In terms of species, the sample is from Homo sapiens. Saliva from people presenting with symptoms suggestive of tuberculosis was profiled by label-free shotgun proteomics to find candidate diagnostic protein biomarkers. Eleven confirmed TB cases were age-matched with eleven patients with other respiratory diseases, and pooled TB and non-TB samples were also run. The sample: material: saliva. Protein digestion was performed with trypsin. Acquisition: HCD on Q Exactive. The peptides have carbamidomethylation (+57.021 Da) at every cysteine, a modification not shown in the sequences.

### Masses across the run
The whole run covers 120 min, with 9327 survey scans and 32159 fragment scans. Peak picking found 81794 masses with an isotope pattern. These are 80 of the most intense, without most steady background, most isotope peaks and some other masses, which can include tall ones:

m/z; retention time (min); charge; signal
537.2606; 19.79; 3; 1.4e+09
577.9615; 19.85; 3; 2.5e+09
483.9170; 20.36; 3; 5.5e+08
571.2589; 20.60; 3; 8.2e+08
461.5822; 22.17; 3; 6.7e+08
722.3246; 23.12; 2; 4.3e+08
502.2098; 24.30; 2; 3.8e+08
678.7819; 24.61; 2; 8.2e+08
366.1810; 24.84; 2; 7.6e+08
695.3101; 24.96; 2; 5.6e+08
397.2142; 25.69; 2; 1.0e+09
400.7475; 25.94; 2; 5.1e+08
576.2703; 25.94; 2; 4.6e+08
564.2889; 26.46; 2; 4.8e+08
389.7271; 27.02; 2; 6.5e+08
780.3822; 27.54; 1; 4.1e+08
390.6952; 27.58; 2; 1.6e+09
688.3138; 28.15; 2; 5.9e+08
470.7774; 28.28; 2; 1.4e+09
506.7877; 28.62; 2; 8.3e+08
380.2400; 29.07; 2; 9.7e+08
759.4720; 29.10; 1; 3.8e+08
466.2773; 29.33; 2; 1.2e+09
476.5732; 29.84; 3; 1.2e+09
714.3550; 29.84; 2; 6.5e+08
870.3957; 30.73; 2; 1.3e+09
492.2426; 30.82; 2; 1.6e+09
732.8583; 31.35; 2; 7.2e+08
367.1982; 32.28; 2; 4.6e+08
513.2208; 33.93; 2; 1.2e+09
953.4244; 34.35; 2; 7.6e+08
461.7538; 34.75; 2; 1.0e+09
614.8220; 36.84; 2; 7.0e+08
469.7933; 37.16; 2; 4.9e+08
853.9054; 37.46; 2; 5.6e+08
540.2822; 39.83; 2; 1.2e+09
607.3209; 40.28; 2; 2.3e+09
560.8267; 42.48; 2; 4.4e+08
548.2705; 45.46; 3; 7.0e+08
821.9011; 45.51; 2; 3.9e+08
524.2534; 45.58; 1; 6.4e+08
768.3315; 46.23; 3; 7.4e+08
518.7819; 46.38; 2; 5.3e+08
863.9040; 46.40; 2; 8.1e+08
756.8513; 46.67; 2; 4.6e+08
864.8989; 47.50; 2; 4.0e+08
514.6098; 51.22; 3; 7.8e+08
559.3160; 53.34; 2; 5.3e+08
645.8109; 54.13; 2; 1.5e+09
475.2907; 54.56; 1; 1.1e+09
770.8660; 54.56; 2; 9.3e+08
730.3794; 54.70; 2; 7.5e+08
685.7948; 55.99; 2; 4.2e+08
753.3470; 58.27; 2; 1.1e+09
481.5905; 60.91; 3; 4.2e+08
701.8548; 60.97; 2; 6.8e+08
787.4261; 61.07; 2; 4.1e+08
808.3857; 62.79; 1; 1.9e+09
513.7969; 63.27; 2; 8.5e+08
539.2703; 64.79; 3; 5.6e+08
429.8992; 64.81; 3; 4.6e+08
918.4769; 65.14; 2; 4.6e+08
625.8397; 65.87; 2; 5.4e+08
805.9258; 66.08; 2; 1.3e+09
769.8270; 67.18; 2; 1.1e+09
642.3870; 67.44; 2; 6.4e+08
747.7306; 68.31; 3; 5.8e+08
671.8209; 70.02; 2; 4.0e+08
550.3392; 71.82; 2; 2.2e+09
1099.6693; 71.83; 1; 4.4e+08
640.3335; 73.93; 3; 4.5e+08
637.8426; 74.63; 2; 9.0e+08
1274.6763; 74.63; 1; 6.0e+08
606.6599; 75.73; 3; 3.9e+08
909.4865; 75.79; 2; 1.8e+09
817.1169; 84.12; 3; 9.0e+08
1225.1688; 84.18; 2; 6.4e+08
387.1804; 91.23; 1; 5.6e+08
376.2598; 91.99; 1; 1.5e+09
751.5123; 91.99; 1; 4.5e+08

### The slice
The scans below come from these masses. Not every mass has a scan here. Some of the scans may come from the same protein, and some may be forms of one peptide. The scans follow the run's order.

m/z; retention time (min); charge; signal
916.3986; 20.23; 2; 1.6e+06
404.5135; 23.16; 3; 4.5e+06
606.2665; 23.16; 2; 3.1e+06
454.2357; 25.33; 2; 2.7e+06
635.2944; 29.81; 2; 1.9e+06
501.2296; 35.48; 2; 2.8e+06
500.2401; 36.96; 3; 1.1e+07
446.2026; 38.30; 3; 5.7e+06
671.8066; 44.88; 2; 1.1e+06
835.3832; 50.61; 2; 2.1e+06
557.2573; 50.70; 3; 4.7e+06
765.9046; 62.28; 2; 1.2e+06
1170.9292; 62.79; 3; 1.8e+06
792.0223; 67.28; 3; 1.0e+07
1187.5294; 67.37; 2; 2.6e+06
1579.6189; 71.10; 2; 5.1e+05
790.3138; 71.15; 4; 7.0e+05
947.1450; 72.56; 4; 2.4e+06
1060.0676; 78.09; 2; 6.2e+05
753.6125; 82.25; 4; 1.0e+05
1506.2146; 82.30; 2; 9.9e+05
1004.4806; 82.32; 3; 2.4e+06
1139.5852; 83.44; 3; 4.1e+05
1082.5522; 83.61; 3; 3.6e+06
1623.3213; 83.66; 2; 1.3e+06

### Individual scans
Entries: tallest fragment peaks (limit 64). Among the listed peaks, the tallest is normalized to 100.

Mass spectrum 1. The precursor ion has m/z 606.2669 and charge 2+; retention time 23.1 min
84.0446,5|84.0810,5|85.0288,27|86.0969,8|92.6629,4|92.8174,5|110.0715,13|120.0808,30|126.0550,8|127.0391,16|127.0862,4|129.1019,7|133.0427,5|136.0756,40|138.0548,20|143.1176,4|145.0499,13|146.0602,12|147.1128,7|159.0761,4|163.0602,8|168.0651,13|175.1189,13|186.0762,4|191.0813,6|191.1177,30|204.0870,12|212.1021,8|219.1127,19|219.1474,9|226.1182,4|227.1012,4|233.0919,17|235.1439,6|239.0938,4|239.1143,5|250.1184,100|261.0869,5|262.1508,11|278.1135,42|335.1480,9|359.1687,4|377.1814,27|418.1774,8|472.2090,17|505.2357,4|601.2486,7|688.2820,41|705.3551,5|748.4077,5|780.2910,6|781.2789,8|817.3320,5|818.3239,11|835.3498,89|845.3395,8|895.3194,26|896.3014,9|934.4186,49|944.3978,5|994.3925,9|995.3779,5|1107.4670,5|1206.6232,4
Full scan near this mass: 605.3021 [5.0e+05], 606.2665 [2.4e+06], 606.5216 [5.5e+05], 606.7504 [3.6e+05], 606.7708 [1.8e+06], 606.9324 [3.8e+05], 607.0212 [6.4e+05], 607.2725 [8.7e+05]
Proposed peptides:
- NYVFSEHCR (0.99)
From: Mucin-5B (MUC5B, Q9HC84)
Fragment annotation: E-H2O immonium at 84.0446, H immonium at 110.0715, F immonium at 120.0808, C(cam) immonium at 133.0427, Y immonium at 136.0756, y(1) at 175.1189, a(2) at 250.1184, b(2)-NH3 at 261.0869, b(2) at 278.1135, y(2) at 335.1480, b(3)-H2O at 359.1687, b(3) at 377.1814, y(6)++ at 418.1774, y(3) at 472.2090, y(4) at 601.2486, y(5) at 688.2820, y(6)-H2O at 817.3320, y(6)-NH3 at 818.3239, y(6) at 835.3498, y(7) at 934.4186

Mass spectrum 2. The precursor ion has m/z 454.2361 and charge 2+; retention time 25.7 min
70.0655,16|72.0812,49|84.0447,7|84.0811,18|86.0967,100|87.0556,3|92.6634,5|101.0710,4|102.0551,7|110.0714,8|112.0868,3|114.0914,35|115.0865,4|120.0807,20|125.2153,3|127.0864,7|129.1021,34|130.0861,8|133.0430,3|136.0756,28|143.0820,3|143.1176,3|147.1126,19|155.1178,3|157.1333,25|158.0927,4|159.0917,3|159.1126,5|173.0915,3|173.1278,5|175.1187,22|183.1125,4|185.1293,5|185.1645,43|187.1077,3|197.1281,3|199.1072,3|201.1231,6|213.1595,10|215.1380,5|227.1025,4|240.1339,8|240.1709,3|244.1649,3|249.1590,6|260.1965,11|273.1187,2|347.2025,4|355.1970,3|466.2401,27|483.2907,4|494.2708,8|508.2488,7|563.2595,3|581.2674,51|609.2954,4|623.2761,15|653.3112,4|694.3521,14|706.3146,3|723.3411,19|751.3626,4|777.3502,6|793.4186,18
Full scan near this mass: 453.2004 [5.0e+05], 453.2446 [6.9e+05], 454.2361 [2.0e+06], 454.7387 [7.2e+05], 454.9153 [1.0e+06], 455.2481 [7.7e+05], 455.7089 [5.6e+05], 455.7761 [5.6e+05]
Proposed peptides:
- AINDFATR (0.85)
From: Mucin-5B (MUC5B, Q9HC84)
Fragment annotation: L/I immonium at 86.0967, N immonium at 87.0556, R-NH3 immonium at 112.0868, F immonium at 120.0807, a(2) at 157.1333, y(1)-NH3 at 158.0927, y(1) at 175.1187, b(2) at 185.1293, y(3) at 347.2025, y(4) at 494.2708, y(5) at 609.2954, y(6)-NH3 at 706.3146, y(6) at 723.3411

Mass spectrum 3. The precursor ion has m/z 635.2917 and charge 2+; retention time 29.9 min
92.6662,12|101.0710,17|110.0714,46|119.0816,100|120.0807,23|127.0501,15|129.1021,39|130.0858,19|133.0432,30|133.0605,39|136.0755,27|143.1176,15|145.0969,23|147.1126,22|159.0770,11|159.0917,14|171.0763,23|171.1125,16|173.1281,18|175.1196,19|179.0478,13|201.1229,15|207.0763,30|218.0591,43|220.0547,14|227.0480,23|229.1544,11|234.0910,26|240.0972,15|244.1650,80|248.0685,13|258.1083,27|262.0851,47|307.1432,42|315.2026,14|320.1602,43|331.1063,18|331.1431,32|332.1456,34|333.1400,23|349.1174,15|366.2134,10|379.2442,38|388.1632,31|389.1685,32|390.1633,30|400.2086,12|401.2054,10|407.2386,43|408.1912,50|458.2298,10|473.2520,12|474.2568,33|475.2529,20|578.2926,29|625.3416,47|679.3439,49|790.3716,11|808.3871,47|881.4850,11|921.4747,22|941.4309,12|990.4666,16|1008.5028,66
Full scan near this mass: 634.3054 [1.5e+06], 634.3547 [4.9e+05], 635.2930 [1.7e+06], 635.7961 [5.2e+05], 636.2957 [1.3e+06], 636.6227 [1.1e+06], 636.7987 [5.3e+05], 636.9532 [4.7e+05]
Proposed peptides:
- TCSLETGLTCK (0.99)
From: Mucin-5B (MUC5B, Q9HC84)
Fragment annotation: y(1)-H2O at 129.1021, y(1)-NH3 at 130.0858, C(cam) immonium at 133.0432, y(1) at 147.1126, a(2) at 234.0910, b(2) at 262.0851, y(2) at 307.1432, b(3)-H2O at 331.1063, b(3) at 349.1174, LETG internal at 401.2054, y(3) at 408.1912, y(5) at 578.2926, y(6) at 679.3439, y(7)-H2O at 790.3716, y(7) at 808.3871, y(8) at 921.4747, y(9) at 1008.5028

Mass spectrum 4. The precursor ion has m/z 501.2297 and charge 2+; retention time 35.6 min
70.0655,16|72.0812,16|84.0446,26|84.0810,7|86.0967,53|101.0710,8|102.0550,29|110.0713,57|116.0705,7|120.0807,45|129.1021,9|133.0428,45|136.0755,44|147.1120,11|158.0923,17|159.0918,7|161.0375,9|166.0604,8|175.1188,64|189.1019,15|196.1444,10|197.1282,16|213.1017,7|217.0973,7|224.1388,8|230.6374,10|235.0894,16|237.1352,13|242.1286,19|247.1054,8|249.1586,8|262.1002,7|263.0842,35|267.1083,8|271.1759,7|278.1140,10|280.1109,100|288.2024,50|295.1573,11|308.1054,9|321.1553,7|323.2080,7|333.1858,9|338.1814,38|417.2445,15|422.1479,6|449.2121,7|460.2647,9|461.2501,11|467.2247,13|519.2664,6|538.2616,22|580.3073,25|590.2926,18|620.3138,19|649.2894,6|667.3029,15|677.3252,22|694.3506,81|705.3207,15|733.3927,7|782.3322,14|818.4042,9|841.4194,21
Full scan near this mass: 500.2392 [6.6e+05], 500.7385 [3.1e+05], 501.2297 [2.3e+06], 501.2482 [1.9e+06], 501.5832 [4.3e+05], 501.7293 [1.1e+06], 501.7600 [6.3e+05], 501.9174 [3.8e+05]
Proposed peptides:
- CFNYEIR (0.99)
From: Mucin-5B (MUC5B, Q9HC84)
Fragment annotation: E-H2O immonium at 84.0446, L/I immonium at 86.0967, E immonium at 102.0550, F immonium at 120.0807, a(1) at 133.0428, Y immonium at 136.0755, y(1)-NH3 at 158.0923, y(1) at 175.1188, y(2)-NH3 at 271.1759, NY internal at 278.1140, a(2) at 280.1109, y(2) at 288.2024, b(2) at 308.1054, y(3) at 417.2445, b(3) at 422.1479, y(4) at 580.3073, y(5)-NH3 at 677.3252, y(5) at 694.3506, y(6) at 841.4194

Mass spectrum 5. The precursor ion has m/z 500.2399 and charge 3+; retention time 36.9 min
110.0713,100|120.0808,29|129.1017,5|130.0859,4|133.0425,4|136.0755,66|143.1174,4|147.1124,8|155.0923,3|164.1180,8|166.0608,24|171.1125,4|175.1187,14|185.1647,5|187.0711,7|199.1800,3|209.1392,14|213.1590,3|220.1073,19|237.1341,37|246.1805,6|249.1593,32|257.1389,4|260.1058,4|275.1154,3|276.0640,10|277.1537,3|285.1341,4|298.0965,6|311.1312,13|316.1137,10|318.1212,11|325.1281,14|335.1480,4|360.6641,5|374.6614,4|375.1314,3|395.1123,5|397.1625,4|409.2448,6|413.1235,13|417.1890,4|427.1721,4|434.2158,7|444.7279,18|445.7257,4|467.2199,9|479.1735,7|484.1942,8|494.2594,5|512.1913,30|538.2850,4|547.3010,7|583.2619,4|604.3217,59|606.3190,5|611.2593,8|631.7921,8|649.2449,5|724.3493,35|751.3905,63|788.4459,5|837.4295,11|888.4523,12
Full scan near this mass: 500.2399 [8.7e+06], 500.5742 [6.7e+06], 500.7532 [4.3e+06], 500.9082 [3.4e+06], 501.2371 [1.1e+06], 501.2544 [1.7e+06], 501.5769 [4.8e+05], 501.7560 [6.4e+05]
Proposed peptides:
- VHCDVHFGLVCR (0.99)
From: Mucin-5B (MUC5B, Q9HC84)
Fragment annotation: H immonium at 110.0713, F immonium at 120.0808, C(cam) immonium at 133.0425, GL-CO internal at 143.1174, GL internal at 171.1125, y(1) at 175.1187, LV-CO internal at 185.1647, a(2) at 209.1392, LV internal at 213.1590, b(2) at 237.1341, HF-CO internal at 257.1389, VC internal at 260.1058, CD internal at 276.0640, HF internal at 285.1341, HC internal at 298.0965, y(2)-NH3 at 318.1212, y(2) at 335.1480, b(6)++ at 374.6614, CDV internal at 375.1314, b(3) at 397.1625, HCD internal at 413.1235, y(3)-NH3 at 417.1890, y(3) at 434.2158, y(7)++ at 444.7279, a(4) at 484.1942, y(8)++ at 494.2594, b(4) at 512.1913, y(4) at 547.3010, a(5) at 583.2619, y(5) at 604.3217, b(5) at 611.2593, y(10)++ at 631.7921, y(6) at 751.3905, y(7) at 888.4523
Further peaks fit a co-eluting peptide: YLGEEYVK, 2+, precursor 500.75. Ions: y(1) at 147.1124, y(2) at 246.1805, b(2) at 277.1537, y(3) at 409.2448, y(4) at 538.2850, y(6) at 724.3493, y(7) at 837.4295

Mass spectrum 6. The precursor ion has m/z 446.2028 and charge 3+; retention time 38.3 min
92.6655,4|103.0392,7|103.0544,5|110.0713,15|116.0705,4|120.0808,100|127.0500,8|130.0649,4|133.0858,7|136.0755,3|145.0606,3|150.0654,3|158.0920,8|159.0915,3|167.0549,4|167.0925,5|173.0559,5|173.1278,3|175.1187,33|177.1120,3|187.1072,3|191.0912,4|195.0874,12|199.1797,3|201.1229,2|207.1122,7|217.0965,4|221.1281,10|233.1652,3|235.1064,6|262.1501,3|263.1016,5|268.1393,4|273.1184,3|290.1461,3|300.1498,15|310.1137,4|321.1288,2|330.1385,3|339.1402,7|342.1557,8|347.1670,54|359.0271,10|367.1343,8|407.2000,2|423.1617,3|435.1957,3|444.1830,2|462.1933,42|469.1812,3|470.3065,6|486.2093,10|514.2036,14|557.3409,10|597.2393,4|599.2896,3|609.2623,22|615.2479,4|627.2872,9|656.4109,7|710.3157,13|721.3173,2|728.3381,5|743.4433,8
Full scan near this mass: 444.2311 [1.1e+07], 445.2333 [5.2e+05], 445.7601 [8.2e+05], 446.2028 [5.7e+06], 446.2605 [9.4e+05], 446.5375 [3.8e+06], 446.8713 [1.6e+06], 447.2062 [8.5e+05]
Proposed peptides:
- GDGHFITFDGDR (0.99)
From: Mucin-5B (MUC5B, Q9HC84)
Fragment annotation: H immonium at 110.0713, F immonium at 120.0808, a(2) at 145.0606, y(1)-NH3 at 158.0920, GH-CO internal at 167.0925, b(2) at 173.0559, y(1) at 175.1187, GH internal at 195.0874, FD-CO internal at 235.1064, FD internal at 263.1016, y(2)-NH3 at 273.1184, y(2) at 290.1461, DGH internal at 310.1137, y(3)-NH3 at 330.1385, a(4) at 339.1402, GHF internal at 342.1557, y(3) at 347.1670, b(4) at 367.1343, y(4)-H2O at 444.1830, y(4) at 462.1933, a(5) at 486.2093, b(5) at 514.2036, a(6) at 599.2896, y(5) at 609.2623, b(6) at 627.2872, y(6) at 710.3157, b(7) at 728.3381

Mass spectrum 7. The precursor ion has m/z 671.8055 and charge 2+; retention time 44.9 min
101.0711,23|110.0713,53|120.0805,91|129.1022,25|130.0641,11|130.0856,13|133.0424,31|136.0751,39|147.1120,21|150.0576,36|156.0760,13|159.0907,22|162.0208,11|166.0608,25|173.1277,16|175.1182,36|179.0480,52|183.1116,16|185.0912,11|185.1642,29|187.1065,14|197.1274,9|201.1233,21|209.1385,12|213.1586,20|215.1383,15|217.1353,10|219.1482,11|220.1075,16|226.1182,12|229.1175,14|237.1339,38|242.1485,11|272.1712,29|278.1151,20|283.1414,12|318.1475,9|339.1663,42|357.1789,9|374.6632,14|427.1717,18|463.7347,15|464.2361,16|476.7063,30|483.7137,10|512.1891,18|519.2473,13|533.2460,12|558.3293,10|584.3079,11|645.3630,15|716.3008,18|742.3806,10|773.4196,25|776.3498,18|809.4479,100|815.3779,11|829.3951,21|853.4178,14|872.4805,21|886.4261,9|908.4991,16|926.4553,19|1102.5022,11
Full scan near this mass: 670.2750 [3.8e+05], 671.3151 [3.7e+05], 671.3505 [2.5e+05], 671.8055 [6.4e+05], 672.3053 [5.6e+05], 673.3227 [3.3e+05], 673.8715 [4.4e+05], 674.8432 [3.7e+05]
Compared with scan 5, the neutral mass is about 156.10 Da lighter. The peaks in common include scan 5's b(2), b(4) and b(6)++. Shifted by that mass: scan 5's y(2) to 179.0480 (y(1) here), y(3) to 278.1151 (y(2) here).
Proposed peptides:
- VHCDVHFGLVC (0.99)
From: Mucin-5B (MUC5B, Q9HC84)
Fragment annotation: H immonium at 110.0713, F immonium at 120.0805, C(cam) immonium at 133.0424, y(1) at 179.0480, a(2) at 209.1385, b(2) at 237.1339, y(2) at 278.1151, b(6)++ at 374.6632, b(8)++ at 476.7063, b(4) at 512.1891, b(9)++ at 533.2460

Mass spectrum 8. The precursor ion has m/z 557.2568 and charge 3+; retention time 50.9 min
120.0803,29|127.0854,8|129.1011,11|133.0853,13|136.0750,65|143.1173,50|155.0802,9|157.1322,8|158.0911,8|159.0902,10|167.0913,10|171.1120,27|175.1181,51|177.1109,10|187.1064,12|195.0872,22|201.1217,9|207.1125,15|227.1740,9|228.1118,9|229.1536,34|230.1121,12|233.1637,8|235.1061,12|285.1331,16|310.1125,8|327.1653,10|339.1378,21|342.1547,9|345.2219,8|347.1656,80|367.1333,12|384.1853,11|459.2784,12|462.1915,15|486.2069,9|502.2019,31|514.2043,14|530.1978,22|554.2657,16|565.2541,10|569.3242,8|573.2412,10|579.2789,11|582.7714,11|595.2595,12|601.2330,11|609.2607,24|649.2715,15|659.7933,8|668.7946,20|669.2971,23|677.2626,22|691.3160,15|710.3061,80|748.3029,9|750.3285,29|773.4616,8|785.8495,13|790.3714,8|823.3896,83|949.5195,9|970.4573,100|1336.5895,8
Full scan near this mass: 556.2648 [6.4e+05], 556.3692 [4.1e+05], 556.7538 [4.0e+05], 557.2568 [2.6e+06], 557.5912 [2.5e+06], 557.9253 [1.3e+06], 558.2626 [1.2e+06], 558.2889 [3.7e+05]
Relative to scan 6, the neutral mass is about 333.16 Da heavier. Recurring here: scan 6's y(1), y(3), y(4), y(5) and y(6).
Proposed peptides:
- VAYGDGHFITFDGDR (0.99)
From: Mucin-5B (MUC5B, Q9HC84)
Fragment annotation: F immonium at 120.0803, Y immonium at 136.0750, a(2) at 143.1173, y(1)-NH3 at 158.0911, GH-CO internal at 167.0913, b(2) at 171.1120, y(1) at 175.1181, GH internal at 195.0872, AY-CO internal at 207.1125, AY internal at 235.1061, HF internal at 285.1331, DGH internal at 310.1125, GHF internal at 342.1547, y(3) at 347.1656, GDGH internal at 367.1333, y(4) at 462.1915, y(9)++ at 554.2657, y(10)++ at 582.7714, y(5) at 609.2607, y(12)-H2O++ at 659.7933, y(12)++ at 668.7946, y(12)++ isotope at 669.2971, y(6) at 710.3061, y(13)++ at 750.3285, y(14)++ at 785.8495, y(7) at 823.3896, y(8) at 970.4573, y(12) at 1336.5895

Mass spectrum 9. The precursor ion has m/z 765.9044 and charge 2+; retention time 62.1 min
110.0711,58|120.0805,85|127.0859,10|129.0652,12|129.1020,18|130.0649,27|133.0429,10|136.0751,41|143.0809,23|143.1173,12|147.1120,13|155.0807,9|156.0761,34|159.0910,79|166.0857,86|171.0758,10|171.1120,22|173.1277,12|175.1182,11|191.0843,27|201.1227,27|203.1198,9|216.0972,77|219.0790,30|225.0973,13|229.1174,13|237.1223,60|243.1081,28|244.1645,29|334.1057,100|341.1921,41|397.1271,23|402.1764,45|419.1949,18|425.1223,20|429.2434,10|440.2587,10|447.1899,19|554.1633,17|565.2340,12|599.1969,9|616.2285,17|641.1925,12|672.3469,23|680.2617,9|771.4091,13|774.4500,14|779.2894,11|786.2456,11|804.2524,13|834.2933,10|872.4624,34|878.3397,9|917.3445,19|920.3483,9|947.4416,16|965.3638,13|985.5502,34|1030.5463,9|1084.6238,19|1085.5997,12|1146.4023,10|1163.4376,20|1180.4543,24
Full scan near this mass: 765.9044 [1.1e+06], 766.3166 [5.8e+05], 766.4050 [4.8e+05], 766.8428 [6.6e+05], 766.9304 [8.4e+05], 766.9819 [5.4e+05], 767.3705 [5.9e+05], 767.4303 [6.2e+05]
Proposed peptides:
- SMDIVLTVTMVHGK (0.99)
From: Mucin-5B (MUC5B, Q9HC84)
Fragment annotation: H immonium at 110.0711, y(1)-H2O at 129.1020, y(1) at 147.1120, a(2) at 191.0843, b(2) at 219.0790, b(3) at 334.1057, y(3) at 341.1921, a(4) at 419.1949, y(4) at 440.2587, b(4) at 447.1899, y(6) at 672.3469, y(7) at 771.4091, y(8) at 872.4624, y(9) at 985.5502, y(10) at 1084.6238

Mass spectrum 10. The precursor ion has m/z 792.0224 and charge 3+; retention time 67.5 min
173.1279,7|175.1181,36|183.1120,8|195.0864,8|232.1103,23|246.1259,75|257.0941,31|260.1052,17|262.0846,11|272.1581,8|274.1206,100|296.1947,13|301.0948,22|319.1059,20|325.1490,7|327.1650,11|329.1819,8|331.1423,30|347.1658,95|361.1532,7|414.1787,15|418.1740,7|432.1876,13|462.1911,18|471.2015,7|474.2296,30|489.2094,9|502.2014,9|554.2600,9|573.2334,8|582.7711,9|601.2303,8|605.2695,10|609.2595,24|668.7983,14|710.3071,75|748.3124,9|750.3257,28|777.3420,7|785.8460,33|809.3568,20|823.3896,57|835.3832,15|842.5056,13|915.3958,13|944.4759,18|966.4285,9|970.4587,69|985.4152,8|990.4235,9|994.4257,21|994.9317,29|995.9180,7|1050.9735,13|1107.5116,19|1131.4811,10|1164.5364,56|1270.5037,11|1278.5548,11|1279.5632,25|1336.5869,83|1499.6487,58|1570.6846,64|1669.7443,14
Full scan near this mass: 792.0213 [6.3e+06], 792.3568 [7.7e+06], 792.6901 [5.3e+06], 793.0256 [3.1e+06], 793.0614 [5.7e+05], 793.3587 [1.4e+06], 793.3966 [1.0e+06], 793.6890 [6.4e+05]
Against scan 8, the neutral mass is about 704.30 Da heavier. Recurring here: that scan's y(7), y(8), y(9)++, y(10)++, y(12), y(12)++, y(13)++ and y(14)++.
Proposed peptides:
- LCLGTCVAYGDGHFITFDGDR (0.99)
From: Mucin-5B (MUC5B, Q9HC84)
Fragment annotation: y(1) at 175.1181, GH internal at 195.0864, CV-CO internal at 232.1103, a(2) at 246.1259, CV internal at 260.1052, TC internal at 262.0846, LGT internal at 272.1581, b(2) at 274.1206, GTC-H2O internal at 301.0948, GTC internal at 319.1059, CLG internal at 331.1423, y(3) at 347.1658, TCV internal at 361.1532, GTCV internal at 418.1740, CLGT internal at 432.1876, y(4) at 462.1911, y(9)++ at 554.2600, y(10)++ at 582.7711, y(5) at 609.2595, y(12)++ at 668.7983, y(6) at 710.3071, y(13)++ at 750.3257, y(14)++ at 785.8460, y(7) at 823.3896, y(15)++ at 835.3832, y(16)++ at 915.3958, y(8) at 970.4587, y(18)-H2O++ at 985.4152, y(18)++ at 994.4257, y(18)++ isotope at 994.9317, y(19)++ at 1050.9735, y(9) at 1107.5116, y(10) at 1164.5364, y(11) at 1279.5632, y(12) at 1336.5869, y(13) at 1499.6487, y(14) at 1570.6846, y(15) at 1669.7443

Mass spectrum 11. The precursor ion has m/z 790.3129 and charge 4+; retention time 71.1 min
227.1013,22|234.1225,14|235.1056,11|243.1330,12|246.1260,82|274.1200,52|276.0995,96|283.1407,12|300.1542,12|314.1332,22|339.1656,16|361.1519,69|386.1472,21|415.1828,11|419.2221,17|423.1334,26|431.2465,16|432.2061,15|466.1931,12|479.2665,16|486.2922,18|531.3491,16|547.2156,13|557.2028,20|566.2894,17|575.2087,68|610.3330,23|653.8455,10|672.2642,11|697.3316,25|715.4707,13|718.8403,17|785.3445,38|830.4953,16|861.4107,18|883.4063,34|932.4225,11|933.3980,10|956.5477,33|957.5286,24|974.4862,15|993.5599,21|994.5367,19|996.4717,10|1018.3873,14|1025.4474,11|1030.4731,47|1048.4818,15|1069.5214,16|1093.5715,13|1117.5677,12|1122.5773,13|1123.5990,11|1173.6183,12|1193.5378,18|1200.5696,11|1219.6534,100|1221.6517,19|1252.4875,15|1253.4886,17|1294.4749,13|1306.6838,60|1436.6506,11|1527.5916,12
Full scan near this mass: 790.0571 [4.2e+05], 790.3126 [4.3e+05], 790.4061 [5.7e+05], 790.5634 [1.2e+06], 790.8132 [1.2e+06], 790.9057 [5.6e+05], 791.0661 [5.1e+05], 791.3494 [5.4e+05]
Proposed peptides:
- TPDTCPLFCDFYNPHGGCEWHYQPC (0.90)
From: Mucin-5B (MUC5B, Q9HC84)
Fragment annotation: y(2) at 276.0995, b(3) at 314.1332, y(3)-H2O at 386.1472, b(4) at 415.1828, FCD internal at 423.1334, a(5) at 547.2156, b(5)-H2O at 557.2028, b(5) at 575.2087, b(6) at 672.2642, b(7) at 785.3445, b(8) at 932.4225, b(15)++ at 933.3980, y(12) at 1527.5916

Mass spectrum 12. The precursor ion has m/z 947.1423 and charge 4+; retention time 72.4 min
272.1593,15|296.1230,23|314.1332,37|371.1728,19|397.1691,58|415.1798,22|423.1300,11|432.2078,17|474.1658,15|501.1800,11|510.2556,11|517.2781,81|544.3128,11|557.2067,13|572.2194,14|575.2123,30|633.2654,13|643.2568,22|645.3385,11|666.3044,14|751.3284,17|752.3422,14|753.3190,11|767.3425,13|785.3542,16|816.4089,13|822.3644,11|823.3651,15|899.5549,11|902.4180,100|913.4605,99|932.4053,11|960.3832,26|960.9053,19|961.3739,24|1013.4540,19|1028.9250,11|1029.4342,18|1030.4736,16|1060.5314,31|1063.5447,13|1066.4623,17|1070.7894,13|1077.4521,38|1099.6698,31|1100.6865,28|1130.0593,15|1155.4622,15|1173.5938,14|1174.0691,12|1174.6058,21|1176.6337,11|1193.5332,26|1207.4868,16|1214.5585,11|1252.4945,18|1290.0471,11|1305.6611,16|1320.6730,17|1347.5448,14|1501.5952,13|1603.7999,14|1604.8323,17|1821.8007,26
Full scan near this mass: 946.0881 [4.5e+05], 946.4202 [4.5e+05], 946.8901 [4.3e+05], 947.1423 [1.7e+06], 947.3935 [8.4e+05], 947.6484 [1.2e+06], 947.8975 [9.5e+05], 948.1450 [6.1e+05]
Compared with scan 11, this peptide measures about 627.32 Da heavier. Recurring here: scan 11's b(3), b(4), b(5), b(7) and b(8).
Proposed peptides:
- TPDTCPLFCDFYN(deam)PHGGCEWHYQPCGAPCLK (0.75)
- TPDTCPLFCDFYNPHGGCEWHYQPCGAPCLK selected as M+1 (0.20)
Either deamidation, or the instrument picked a heavier isotope.
From: Mucin-5B (MUC5B, Q9HC84)
Fragment annotation for the leading candidate: b(3)-H2O at 296.1230, b(3) at 314.1332, CPL internal at 371.1728, b(4)-H2O at 397.1691, b(4) at 415.1798, FCD internal at 423.1300, PDTC internal at 474.1658, y(4) at 517.2781, b(5)-H2O at 557.2067, b(5) at 575.2123, PLFCD internal at 633.2654, y(6) at 645.3385, b(7)-H2O at 767.3425, b(7) at 785.3542, y(13)++ at 823.3651, y(8) at 902.4180, b(8) at 932.4053, y(9)-NH3 at 1013.4540, y(17)++ at 1028.9250, y(17)++ isotope at 1029.4342, y(9) at 1030.4736, y(18)++ at 1077.4521, y(10) at 1193.5332, b(10) at 1207.4868, y(21)++ at 1290.0471, y(22)++ at 1347.5448

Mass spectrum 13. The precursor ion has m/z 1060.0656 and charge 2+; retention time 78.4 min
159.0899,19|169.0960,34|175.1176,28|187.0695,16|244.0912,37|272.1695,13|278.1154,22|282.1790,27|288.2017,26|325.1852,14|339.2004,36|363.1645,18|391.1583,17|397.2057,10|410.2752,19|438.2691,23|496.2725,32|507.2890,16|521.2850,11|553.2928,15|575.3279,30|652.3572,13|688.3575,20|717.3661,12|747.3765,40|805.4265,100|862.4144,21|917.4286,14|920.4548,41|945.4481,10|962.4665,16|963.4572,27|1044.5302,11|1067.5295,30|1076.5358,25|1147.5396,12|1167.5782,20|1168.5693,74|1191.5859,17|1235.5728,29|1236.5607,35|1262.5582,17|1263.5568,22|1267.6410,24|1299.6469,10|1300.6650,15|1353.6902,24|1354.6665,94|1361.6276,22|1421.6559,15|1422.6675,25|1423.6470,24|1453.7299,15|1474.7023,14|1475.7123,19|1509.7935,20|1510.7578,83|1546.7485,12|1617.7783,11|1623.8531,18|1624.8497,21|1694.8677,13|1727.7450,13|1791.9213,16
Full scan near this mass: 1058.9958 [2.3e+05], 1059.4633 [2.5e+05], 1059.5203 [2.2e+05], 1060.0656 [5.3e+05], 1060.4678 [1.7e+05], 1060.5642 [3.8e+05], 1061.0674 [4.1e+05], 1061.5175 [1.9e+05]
Proposed peptides:
- VDIPALGVSVTFN(deam)GQVFQAR (0.99)
From: Mucin-5B (MUC5B, Q9HC84)
Fragment annotation: PA internal at 169.0960, y(1) at 175.1176, IPA internal at 282.1790, PALG internal at 339.2004, DIPA internal at 397.2057, PALGV internal at 438.2691, b(5) at 496.2725, y(4) at 521.2850, y(14)-NH3++ at 747.3765, y(7) at 805.4265, y(8) at 920.4548, y(9) at 1067.5295, y(10) at 1168.5693, y(11) at 1267.6410, b(14)-H2O at 1353.6902, y(12) at 1354.6665, y(13) at 1453.7299, y(14) at 1510.7578, y(15) at 1623.8531, y(15) isotope at 1624.8497, y(16) at 1694.8677, y(17) at 1791.9213

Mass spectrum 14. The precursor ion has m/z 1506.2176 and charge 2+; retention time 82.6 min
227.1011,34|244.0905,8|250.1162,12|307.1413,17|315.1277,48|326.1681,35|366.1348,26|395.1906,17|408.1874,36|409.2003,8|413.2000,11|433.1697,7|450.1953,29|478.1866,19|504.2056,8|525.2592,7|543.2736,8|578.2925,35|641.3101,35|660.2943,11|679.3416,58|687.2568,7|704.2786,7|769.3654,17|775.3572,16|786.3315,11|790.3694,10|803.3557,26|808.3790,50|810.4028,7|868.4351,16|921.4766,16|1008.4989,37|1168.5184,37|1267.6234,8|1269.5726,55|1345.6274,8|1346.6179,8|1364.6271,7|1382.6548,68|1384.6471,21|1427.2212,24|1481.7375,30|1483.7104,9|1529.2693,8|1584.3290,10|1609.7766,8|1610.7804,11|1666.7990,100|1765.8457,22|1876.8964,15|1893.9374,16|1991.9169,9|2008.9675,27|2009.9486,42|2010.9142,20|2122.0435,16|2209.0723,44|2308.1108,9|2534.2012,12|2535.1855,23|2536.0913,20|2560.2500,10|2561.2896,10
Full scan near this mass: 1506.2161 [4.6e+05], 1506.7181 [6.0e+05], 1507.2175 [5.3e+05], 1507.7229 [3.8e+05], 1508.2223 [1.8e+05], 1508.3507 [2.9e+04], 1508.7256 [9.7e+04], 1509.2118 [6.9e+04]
Compared with scan 3, this peptide measures about 1741.85 Da heavier. Shared peaks include that scan's y(2), y(3), y(5), y(6), y(7), y(8) and y(9).
Proposed peptides:
- AENYPEVSIDQVGQVLTCSLETGLTCK (0.99)
From: Mucin-5B (MUC5B, Q9HC84)
Fragment annotation: PE internal at 227.1011, EN internal at 244.0905, y(2) at 307.1413, b(3) at 315.1277, PEV internal at 326.1681, y(3) at 408.1874, PEVS internal at 413.2000, a(4) at 450.1953, b(4) at 478.1866, ENYP internal at 504.2056, y(5) at 578.2925, PEVSID internal at 641.3101, y(6) at 679.3416, b(6)-NH3 at 687.2568, b(6) at 704.2786, a(7) at 775.3572, b(7)-NH3 at 786.3315, y(7)-H2O at 790.3694, b(7) at 803.3557, y(7) at 808.3790, y(8) at 921.4766, y(9) at 1008.4989, y(10) at 1168.5184, y(23)++ at 1267.6234, y(11) at 1269.5726, b(12) at 1345.6274, y(12)-H2O at 1364.6271, y(12) at 1382.6548, b(13)-H2O at 1384.6471, y(13) at 1481.7375, y(14) at 1609.7766, y(14) isotope at 1610.7804, y(15) at 1666.7990, y(16) at 1765.8457, y(17)-NH3 at 1876.8964, y(17) at 1893.9374, y(18)-NH3 at 1991.9169, y(18) at 2008.9675, y(19) at 2122.0435, y(20) at 2209.0723, y(21) at 2308.1108, y(23) at 2534.2012, y(23) isotope at 2535.1855

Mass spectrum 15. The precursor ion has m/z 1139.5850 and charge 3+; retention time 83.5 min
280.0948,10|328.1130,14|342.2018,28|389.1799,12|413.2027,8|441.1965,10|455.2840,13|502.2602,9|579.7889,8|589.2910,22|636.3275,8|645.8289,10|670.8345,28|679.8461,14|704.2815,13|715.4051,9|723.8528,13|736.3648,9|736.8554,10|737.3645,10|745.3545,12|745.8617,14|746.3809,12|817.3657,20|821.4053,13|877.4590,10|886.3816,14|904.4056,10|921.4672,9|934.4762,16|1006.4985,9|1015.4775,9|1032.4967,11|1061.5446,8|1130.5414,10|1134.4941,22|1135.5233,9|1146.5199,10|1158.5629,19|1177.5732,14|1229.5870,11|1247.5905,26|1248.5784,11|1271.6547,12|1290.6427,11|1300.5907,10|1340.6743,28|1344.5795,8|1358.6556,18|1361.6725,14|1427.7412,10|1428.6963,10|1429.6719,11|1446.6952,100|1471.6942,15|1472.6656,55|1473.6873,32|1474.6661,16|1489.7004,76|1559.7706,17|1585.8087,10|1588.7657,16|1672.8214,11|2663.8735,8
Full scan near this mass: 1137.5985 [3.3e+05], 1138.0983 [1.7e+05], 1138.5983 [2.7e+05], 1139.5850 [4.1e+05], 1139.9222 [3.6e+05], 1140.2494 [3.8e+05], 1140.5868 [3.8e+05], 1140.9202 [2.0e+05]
Proposed peptides: unknown

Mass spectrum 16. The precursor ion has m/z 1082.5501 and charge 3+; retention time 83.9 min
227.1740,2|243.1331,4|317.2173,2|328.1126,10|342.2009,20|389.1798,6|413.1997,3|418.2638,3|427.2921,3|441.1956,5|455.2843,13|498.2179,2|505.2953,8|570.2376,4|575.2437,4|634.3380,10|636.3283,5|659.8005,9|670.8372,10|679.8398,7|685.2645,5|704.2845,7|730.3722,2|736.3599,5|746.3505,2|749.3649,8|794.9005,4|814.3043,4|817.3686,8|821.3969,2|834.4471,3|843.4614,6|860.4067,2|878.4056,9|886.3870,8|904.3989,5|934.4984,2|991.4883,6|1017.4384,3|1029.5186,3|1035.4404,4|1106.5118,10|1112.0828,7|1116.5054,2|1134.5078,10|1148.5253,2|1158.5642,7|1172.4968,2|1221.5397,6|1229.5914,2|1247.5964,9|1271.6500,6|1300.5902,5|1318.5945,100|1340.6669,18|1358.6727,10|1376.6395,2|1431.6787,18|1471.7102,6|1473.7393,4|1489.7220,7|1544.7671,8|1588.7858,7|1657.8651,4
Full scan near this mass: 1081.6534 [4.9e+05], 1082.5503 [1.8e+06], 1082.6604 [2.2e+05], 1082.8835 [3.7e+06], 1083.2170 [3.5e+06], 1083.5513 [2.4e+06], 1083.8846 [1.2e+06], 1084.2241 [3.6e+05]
Proposed peptides:
- VLELPYQGEELSMVILLPDDIEDESTGLK (0.99)
From: Leukocyte elastase inhibitor (SERPINB1, P30740)
Fragment annotation: IL internal at 227.1740, LE internal at 243.1331, y(3) at 317.2173, PDD internal at 328.1126, b(3) at 342.2009, PYQ internal at 389.1798, y(4) at 418.2638, a(4) at 427.2921, LPDD internal at 441.1956, b(4) at 455.2843, y(5) at 505.2953, PDDIE internal at 570.2376, PYQGE internal at 575.2437, y(6) at 634.3380, y(12)++ at 659.8005, PDDIED internal at 685.2645, PYQGEE internal at 704.2845, y(7) at 749.3649, b(7) at 843.4614, y(8) at 878.4056, y(9) at 991.4883, b(9) at 1029.5186, y(10) at 1106.5118, b(10) at 1158.5642, y(11) at 1221.5397, b(11) at 1271.6500, y(12)-H2O at 1300.5902, y(12) at 1318.5945, b(12)-H2O at 1340.6669, b(12) at 1358.6727, y(13) at 1431.6787, b(13)-H2O at 1471.7102, b(13) at 1489.7220, y(14) at 1544.7671, b(14) at 1588.7858

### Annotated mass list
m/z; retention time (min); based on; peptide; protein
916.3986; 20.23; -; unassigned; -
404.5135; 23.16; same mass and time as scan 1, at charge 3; NYVFSEHCR; MUC5B
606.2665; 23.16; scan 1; NYVFSEHCR; MUC5B
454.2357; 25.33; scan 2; AINDFATR; MUC5B
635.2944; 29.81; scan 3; TCSLETGLTCK; MUC5B
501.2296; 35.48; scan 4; CFNYEIR; MUC5B
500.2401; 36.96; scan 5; VHCDVHFGLVCR; MUC5B
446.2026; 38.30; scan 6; GDGHFITFDGDR; MUC5B
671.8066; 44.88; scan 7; VHCDVHFGLVC; MUC5B
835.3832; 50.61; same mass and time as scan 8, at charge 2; VAYGDGHFITFDGDR; MUC5B
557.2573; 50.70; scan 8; VAYGDGHFITFDGDR; MUC5B
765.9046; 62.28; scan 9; SMDIVLTVTMVHGK; MUC5B
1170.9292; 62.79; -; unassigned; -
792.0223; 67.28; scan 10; LCLGTCVAYGDGHFITFDGDR; MUC5B
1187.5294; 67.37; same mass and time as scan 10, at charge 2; LCLGTCVAYGDGHFITFDGDR; MUC5B
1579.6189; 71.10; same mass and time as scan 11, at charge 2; TPDTCPLFCDFYNPHGGCEWHYQPC; MUC5B
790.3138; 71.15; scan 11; TPDTCPLFCDFYNPHGGCEWHYQPC; MUC5B
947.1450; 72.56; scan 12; TPDTCPLFCDFYN(deam)PHGGCEWHYQPCGAPCLK (uncertain); MUC5B
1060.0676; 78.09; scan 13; VDIPALGVSVTFN(deam)GQVFQAR; MUC5B
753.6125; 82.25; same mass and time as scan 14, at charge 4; AENYPEVSIDQVGQVLTCSLETGLTCK; MUC5B
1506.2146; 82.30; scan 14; AENYPEVSIDQVGQVLTCSLETGLTCK; MUC5B
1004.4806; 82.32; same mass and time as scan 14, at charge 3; AENYPEVSIDQVGQVLTCSLETGLTCK; MUC5B
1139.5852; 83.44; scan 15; unassigned; -
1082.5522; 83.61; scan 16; VLELPYQGEELSMVILLPDDIEDESTGLK; SERPINB1
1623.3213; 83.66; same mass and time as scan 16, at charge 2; VLELPYQGEELSMVILLPDDIEDESTGLK; SERPINB1

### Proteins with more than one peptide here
- Scans 1, 2, 3, 4, 5, 6, 7, 8, 9, 10, 11, 12, 13 and 14: 14 peptides of Mucin-5B (MUC5B, Q9HC84). These scans cover residues 100-108, 890-910, 1033-1040, 1147-1177, 1566-1577, 1832-1858, 2399-2405, 5142-5155 and 5188-5207 of its 5762 residues.